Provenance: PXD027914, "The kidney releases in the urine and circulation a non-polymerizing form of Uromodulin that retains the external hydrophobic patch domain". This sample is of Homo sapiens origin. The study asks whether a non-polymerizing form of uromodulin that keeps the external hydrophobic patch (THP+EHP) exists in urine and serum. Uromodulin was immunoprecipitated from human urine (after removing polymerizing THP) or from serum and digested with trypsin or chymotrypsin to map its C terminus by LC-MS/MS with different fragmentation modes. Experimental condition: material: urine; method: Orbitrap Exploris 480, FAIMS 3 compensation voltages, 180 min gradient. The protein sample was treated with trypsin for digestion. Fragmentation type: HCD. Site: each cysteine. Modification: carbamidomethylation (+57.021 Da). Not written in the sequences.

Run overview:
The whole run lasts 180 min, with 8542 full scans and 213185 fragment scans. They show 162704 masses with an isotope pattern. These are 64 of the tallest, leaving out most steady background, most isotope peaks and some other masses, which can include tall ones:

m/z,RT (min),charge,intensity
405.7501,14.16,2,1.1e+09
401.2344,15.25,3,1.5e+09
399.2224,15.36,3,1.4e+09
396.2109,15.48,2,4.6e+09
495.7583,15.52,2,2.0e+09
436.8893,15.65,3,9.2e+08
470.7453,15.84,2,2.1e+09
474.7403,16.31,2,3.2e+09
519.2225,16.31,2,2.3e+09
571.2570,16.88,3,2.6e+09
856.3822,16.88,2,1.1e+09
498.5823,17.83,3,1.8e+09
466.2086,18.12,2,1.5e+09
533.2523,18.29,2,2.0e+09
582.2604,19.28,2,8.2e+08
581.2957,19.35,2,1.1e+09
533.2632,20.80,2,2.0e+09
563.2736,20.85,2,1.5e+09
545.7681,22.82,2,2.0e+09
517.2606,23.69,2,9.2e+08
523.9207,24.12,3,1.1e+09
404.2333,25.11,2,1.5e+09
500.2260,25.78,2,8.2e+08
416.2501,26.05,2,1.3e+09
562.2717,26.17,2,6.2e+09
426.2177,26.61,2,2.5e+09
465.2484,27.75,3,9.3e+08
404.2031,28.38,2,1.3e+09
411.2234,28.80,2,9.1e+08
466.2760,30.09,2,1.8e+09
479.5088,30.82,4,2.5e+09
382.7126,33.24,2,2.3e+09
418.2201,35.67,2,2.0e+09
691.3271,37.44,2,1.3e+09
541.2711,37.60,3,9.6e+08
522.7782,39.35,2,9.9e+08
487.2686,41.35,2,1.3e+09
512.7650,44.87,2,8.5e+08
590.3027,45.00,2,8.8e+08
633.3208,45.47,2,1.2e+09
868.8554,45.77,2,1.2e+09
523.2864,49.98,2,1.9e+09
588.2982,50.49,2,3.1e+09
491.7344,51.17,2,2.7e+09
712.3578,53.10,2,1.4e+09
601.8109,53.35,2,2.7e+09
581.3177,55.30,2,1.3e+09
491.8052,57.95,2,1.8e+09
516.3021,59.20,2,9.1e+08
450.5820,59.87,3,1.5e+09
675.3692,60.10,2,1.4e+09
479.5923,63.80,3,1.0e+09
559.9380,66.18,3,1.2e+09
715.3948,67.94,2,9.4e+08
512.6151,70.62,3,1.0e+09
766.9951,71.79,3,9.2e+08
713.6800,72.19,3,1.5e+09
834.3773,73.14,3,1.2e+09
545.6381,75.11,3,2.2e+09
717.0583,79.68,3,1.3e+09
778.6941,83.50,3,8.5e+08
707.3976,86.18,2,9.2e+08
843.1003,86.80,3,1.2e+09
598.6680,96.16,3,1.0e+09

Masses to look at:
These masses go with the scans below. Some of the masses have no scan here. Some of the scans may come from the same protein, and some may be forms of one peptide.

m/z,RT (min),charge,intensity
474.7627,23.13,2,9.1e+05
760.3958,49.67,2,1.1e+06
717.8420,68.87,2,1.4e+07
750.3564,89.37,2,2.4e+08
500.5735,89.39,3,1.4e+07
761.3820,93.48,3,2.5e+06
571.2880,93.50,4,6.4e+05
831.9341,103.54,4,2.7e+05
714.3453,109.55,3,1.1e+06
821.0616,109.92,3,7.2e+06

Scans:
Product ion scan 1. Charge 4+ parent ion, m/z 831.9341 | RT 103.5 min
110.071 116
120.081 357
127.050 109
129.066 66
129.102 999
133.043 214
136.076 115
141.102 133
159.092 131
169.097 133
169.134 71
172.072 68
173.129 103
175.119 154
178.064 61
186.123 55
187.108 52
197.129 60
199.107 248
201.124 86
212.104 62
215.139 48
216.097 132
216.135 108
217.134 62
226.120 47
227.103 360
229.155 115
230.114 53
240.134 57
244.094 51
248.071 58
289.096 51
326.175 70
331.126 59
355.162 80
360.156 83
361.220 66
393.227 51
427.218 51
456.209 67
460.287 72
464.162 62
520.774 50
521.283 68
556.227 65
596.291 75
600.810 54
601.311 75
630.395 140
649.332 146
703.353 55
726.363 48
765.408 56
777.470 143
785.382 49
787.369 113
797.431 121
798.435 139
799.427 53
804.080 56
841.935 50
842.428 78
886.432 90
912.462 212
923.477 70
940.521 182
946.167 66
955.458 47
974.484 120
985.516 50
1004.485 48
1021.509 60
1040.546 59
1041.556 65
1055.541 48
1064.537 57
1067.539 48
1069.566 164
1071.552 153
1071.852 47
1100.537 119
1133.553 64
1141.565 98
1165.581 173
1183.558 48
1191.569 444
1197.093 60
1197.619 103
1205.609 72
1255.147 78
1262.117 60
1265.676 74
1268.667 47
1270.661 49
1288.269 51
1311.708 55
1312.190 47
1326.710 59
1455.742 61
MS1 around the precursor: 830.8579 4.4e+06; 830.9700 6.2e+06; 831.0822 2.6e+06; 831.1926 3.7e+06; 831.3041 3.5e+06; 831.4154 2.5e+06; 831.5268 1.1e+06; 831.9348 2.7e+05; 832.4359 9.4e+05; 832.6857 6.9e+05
Peaks accounted for:
* 175.119 = y1+
* 361.220 = y3+
* 460.287 = y4+
* 630.395 = y6+
* 777.470 = y7+
* 940.521 = y8+
* 1069.566 = y9+
* 1326.710 = y11+
* 1455.742 = y12+
* 841.935 = y14++
* 1141.565 = y19++
* 1205.609 = y20++
* 804.080 = y20+++
* 1255.147 = y21++
* 1311.708 = y22++
* 946.167 = y24+++
* 201.124 = b2+
* 703.353 = b6+
* 1064.537 = b18++
* 1197.093 = y20-NH3++
* 1268.667 = b11-H2O+
* 1055.541 = b18-H2O++
* 173.129 = a2+
* 120.081 = F immonium
* 133.043 = C(cam) immonium
* 136.076 = Y immonium
Peptide call: ISCQTLIVKNENLENLEEKEYFGIVSVR (prob. 99%)

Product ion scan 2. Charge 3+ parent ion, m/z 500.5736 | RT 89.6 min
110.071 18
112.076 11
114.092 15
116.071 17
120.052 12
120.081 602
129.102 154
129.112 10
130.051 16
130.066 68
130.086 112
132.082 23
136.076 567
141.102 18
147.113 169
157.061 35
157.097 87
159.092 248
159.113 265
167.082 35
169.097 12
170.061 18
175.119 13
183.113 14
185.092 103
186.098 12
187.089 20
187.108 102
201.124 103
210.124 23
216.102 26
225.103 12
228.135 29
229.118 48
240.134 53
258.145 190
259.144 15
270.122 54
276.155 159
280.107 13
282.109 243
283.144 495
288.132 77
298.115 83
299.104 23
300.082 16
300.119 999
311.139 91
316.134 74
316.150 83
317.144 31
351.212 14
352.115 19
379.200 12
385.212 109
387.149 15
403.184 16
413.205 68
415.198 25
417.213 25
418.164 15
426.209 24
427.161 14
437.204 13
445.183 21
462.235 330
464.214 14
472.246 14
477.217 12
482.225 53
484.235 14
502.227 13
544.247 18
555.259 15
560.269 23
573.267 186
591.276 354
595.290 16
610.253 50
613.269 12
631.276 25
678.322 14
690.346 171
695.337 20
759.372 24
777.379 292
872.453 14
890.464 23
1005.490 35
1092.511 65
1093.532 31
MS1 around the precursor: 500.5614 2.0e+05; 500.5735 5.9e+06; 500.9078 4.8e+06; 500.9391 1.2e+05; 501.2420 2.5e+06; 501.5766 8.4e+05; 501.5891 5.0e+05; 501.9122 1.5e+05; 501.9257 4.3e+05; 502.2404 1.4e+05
Peaks accounted for:
* 147.113 = y1+
* 276.155 = y2+
* 462.235 = y3+
* 591.276 = y4+
* 690.346 = y5+
* 777.379 = y6+
* 890.464 = y7+
* 1005.490 = y8+
* 595.290 = y10++
* 311.139 = b2+
* 610.253 = b5+
* 129.102 = y1-H2O+
* 130.086 = y1-NH3+
* 258.145 = y2-H2O+
* 573.267 = y4-H2O+
* 759.372 = y6-H2O+
* 872.453 = y7-H2O+
* 477.217 = b4-H2O+
* 283.144 = a2+
* 157.097 = int. PS-CO
* 159.113 = int. SV-CO
* 167.082 = int. PS-H2O
* 169.097 = int. SV-H2O
* 183.113 = int. IS-H2O
* 185.092 = int. PS
* 187.108 = int. SV
* 201.124 = int. IS
* 229.118 = int. DI
* 282.109 = int. PSD-H2O
* 300.119 = int. PSD
* 316.150 = int. SDI
* 403.184 = int. SDIS
* 413.205 = int. PSDI
* 415.198 = int. VEW
* 502.227 = int. SVEW
* 120.081 = F immonium
* 136.076 = Y immonium
* 159.092 = W immonium
Peptide call: FYPSDISVEWEK (prob. 99%)

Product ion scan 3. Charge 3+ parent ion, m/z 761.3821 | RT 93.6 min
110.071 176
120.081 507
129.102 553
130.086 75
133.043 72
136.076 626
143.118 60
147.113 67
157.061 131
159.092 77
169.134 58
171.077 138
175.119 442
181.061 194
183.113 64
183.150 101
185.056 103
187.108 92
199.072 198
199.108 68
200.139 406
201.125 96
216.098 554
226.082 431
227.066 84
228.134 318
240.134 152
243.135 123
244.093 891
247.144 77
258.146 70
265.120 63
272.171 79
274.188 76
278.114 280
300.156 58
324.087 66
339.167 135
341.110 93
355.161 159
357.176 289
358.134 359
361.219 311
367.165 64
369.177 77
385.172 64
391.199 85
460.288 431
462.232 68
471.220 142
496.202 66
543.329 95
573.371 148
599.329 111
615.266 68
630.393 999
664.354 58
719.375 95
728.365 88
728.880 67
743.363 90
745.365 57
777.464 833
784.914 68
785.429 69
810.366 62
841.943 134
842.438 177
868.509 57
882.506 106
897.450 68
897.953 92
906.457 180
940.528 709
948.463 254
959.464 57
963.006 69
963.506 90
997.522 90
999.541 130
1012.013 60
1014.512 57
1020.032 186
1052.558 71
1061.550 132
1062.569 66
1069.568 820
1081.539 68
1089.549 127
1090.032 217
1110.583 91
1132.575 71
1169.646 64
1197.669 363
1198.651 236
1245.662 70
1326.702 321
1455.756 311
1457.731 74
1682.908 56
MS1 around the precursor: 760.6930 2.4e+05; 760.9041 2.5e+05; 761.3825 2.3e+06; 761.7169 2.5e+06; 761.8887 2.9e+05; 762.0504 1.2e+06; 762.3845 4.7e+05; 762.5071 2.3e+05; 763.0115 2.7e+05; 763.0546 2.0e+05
Relative to scan 1, the neutral mass is about 1042.58 Da lighter. Recurring here: that scan's y4+, y6+, y7+, y8+, y9+, y11+, y12+ and y14++.
Peaks accounted for:
* 175.119 = y1+
* 274.188 = y2+
* 361.219 = y3+
* 460.288 = y4+
* 573.371 = y5+
* 630.393 = y6+
* 777.464 = y7+
* 940.528 = y8+
* 1069.568 = y9+
* 1197.669 = y10+
* 599.329 = y10++
* 1326.702 = y11+
* 1455.756 = y12+
* 728.365 = y12++
* 784.914 = y13++
* 841.943 = y14++
* 906.457 = y15++
* 963.006 = y16++
* 1020.032 = y17++
* 244.093 = b2+
* 358.134 = b3+
* 471.220 = b4+
* 1052.558 = y9-NH3+
* 719.375 = y12-H2O++
* 897.450 = y15-H2O++
* 897.953 = y15-NH3++
* 226.082 = b2-H2O+
* 227.066 = b2-NH3+
* 341.110 = b3-NH3+
* 810.366 = b7-NH3+
* 216.098 = a2+
* 187.108 = int. VS
* 200.139 = int. NL-CO
* 228.134 = int. NL
* 240.134 = int. EK-H2O
* 243.135 = int. LE
* 258.146 = int. EK
* 339.167 = int. ENL-H2O
* 357.176 = int. ENL
* 120.081 = F immonium
* 136.076 = Y immonium
* 842.438 = y14++ M+1
* 963.506 = y16++ M+1
Peptide call: NENLENLEEKEYFGIVSVR (prob. 99%)

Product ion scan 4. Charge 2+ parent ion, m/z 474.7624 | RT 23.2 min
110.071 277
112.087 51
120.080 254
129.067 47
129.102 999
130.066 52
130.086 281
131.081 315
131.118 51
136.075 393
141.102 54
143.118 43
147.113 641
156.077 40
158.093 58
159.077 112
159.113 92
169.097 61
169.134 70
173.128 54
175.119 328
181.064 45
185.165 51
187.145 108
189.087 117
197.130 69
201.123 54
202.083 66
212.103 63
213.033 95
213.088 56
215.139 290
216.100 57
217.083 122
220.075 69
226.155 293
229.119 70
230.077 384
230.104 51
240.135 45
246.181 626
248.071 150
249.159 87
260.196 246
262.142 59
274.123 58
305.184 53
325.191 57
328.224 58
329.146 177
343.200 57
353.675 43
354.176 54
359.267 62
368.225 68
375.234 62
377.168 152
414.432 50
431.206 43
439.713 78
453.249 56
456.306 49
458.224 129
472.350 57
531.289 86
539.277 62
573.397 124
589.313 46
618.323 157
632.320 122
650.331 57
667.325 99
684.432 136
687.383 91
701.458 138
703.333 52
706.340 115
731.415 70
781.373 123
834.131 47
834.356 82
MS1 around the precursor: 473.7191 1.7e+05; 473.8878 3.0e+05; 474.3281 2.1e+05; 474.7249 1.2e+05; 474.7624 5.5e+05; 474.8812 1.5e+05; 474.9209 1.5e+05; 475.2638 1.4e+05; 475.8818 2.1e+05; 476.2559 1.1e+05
Peaks accounted for:
* 147.113 = y1+
* 246.181 = y2+
* 359.267 = y3+
* 472.350 = y4+
* 573.397 = y5+
* 701.458 = y6+
* 248.071 = b2+
* 129.102 = y1-H2O+
* 130.086 = y1-NH3+
* 684.432 = y6-NH3+
* 220.075 = a2+
* 328.224 = int. TLI
* 343.200 = int. QTL
Peptide call: SCQTLIVK (prob. 99%)

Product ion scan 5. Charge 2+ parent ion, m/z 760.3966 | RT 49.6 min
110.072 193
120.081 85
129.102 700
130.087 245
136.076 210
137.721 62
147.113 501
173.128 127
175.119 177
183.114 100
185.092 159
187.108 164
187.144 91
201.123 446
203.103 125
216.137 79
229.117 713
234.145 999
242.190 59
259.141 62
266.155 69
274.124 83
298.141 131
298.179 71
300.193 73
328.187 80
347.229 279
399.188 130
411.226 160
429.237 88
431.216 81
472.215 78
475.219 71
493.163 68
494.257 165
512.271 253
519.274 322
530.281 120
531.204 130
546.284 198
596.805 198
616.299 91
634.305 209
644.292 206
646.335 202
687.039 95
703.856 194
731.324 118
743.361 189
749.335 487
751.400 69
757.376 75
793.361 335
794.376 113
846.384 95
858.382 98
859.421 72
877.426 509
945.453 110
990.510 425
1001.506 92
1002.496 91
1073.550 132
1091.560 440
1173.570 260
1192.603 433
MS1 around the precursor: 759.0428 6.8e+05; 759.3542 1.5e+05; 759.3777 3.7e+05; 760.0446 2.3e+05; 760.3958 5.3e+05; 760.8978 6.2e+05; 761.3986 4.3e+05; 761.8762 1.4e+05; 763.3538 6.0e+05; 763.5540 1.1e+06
Peaks accounted for:
* 147.113 = y1+
* 234.145 = y2+
* 347.229 = y3+
* 519.274 = y5+
* 634.305 = y6+
* 749.335 = y7+
* 877.426 = y8+
* 990.510 = y9+
* 1091.560 = y10+
* 546.284 = y10++
* 1192.603 = y11+
* 596.805 = y11++
* 646.335 = y12++
* 703.856 = y13++
* 229.117 = b2+
* 328.187 = b3+
* 429.237 = b4+
* 530.281 = b5+
* 1001.506 = b9+
* 1173.570 = b11+
* 129.102 = y1-H2O+
* 130.087 = y1-NH3+
* 216.137 = y2-H2O+
* 616.299 = y6-H2O+
* 731.324 = y7-H2O+
* 859.421 = y8-H2O+
* 1073.550 = y10-H2O+
* 411.226 = b4-H2O+
* 512.271 = b5-H2O+
* 201.123 = a2+
* 300.193 = a3+
* 751.400 = precursor-H2O++
* 185.092 = int. TT-H2O
* 203.103 = int. TT
Peptide call: IN[Deamidated]VTTLKDDGDISK (prob. 99%)

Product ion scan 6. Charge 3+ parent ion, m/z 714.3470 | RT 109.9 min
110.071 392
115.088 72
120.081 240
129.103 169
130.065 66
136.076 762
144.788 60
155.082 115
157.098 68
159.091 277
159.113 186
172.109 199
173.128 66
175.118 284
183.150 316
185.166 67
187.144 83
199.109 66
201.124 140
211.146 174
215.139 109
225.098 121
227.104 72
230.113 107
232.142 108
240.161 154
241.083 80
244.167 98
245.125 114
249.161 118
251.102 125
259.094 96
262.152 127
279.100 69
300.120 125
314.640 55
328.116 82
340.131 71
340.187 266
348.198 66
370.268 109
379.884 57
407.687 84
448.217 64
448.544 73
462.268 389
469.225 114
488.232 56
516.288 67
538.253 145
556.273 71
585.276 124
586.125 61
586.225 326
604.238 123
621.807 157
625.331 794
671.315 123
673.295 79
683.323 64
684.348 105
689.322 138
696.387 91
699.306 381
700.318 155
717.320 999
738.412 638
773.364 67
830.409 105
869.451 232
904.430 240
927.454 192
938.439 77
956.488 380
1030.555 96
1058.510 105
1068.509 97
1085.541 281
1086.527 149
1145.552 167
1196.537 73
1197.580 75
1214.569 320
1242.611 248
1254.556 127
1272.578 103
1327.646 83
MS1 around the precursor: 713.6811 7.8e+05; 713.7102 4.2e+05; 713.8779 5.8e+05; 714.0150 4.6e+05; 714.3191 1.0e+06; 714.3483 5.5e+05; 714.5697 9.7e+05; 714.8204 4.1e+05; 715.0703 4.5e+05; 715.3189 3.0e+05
Peaks accounted for:
* 175.118 = y1+
* 262.152 = y2+
* 462.268 = y4+
* 625.331 = y5+
* 738.412 = y6+
* 869.451 = y7+
* 956.488 = y8+
* 1085.541 = y9+
* 1214.569 = y10+
* 1327.646 = y11+
* 225.098 = b2+
* 340.131 = b3+
* 604.238 = b5+
* 717.320 = b6+
* 407.687 = b7++
* 927.454 = b8+
* 1272.578 = b11+
* 245.125 = y2-NH3+
* 1068.509 = y9-NH3+
* 586.225 = b5-H2O+
* 699.306 = b6-H2O+
* 1254.556 = b11-H2O+
* 689.322 = a6+
* 173.128 = int. SI-CO
* 183.150 = int. LP-CO
* 187.144 = int. TL-CO
* 201.124 = int. SI
* 211.146 = int. LP
* 215.139 = int. TL
* 241.083 = int. EE-H2O
* 251.102 = int. YS
* 259.094 = int. EE
* 279.100 = int. N[Deamidated]Y
* 340.187 = int. PLE
* 110.071 = H immonium
* 136.076 = Y immonium
Peptide call: HSN[Deamidated]YTLPLEESMLYSISR (prob. 98%)

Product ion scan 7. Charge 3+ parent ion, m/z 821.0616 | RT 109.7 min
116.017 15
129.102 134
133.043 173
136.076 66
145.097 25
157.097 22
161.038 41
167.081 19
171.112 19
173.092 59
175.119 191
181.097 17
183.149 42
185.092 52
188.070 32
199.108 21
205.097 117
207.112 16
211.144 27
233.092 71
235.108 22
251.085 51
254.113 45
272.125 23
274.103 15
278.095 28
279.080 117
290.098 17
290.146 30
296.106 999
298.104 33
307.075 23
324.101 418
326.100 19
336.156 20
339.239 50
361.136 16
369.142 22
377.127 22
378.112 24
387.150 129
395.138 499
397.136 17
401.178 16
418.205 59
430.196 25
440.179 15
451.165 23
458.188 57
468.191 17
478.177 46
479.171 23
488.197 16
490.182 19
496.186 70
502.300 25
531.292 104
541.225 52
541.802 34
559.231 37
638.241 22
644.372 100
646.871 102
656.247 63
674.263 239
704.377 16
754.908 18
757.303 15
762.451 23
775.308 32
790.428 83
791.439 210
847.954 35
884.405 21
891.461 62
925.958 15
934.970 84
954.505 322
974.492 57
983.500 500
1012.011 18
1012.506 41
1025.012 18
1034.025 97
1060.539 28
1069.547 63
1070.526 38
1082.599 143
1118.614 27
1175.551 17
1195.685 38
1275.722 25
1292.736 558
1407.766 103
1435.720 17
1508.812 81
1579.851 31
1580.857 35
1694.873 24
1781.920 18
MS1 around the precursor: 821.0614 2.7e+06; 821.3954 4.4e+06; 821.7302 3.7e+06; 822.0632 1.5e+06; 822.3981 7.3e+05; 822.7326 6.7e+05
Peaks accounted for: nothing assigned
Peptide call: none found

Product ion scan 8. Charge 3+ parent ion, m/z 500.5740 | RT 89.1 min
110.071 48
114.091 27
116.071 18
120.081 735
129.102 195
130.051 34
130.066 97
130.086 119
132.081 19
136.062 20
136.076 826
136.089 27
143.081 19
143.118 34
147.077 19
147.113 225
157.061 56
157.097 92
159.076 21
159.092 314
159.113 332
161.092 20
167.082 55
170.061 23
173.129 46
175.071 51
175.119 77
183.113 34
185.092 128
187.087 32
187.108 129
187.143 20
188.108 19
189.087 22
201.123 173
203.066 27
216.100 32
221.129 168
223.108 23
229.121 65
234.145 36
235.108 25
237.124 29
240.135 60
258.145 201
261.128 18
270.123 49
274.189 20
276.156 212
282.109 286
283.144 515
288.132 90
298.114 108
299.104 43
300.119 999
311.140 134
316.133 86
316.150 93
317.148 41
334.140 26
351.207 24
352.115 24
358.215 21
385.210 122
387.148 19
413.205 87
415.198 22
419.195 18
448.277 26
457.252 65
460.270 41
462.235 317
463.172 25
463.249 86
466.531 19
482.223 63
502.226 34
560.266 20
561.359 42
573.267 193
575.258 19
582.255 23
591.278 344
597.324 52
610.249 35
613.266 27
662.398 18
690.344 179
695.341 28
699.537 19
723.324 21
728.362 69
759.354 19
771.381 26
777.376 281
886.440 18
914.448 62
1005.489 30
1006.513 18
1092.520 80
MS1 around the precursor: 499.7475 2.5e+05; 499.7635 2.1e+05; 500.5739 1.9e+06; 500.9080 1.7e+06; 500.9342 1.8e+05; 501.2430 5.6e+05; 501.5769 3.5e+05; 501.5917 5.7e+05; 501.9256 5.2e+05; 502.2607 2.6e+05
The same precursor as scan 2. Shared peaks include scan 2's b5+, y1+, y2+, y3+, y4+, y5+, y6+ and y8+.
Peaks accounted for:
* 147.113 = y1+
* 276.156 = y2+
* 462.235 = y3+
* 591.278 = y4+
* 690.344 = y5+
* 777.376 = y6+
* 1005.489 = y8+
* 1092.520 = y9+
* 311.140 = b2+
* 610.249 = b5+
* 129.102 = y1-H2O+
* 130.086 = y1-NH3+
* 258.145 = y2-H2O+
* 130.066 = y2-NH3++
* 223.108 = y3-NH3++
* 573.267 = y4-H2O+
* 283.144 = a2+
* 582.255 = a5+
* 157.097 = int. PS-CO
* 159.113 = int. SV-CO
* 167.082 = int. PS-H2O
* 173.129 = int. IS-CO
* 175.071 = int. SD-CO
* 183.113 = int. IS-H2O
* 185.092 = int. PS
* 187.108 = int. SV
* 201.123 = int. IS
* 203.066 = int. SD
* 282.109 = int. PSD-H2O
* 300.119 = int. PSD
* 316.150 = int. SDI
* 413.205 = int. PSDI
* 415.198 = int. VEW
* 502.226 = int. SVEW
* 120.081 = F immonium
* 136.076 = Y immonium
* 159.092 = W immonium
Peptide call: FYPSDISVEWEK (prob. 99%)

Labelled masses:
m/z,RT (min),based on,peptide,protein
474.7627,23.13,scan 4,SCQTLIVK,GINM1
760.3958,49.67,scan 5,IN[Deamidated]VTTLKDDGDISK,GINM1
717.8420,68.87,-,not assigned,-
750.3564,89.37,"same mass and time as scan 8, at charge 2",FYPSDISVEWEK,-
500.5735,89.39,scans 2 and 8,FYPSDISVEWEK,-
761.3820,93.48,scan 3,NENLENLEEKEYFGIVSVR,GINM1
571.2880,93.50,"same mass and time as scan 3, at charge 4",NENLENLEEKEYFGIVSVR,GINM1
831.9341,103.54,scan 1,ISCQTLIVKNENLENLEEKEYFGIVSVR,GINM1
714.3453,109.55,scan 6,HSN[Deamidated]YTLPLEESMLYSISR,GINM1
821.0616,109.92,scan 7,not assigned,-

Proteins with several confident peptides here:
- Scans 1, 3, 4, 5 and 6: 5 peptides of Glycoprotein integral membrane protein 1 (GINM1, Q9NU53). These scans cover residues 45-58, 86-113 and 164-181 of its 330 residues.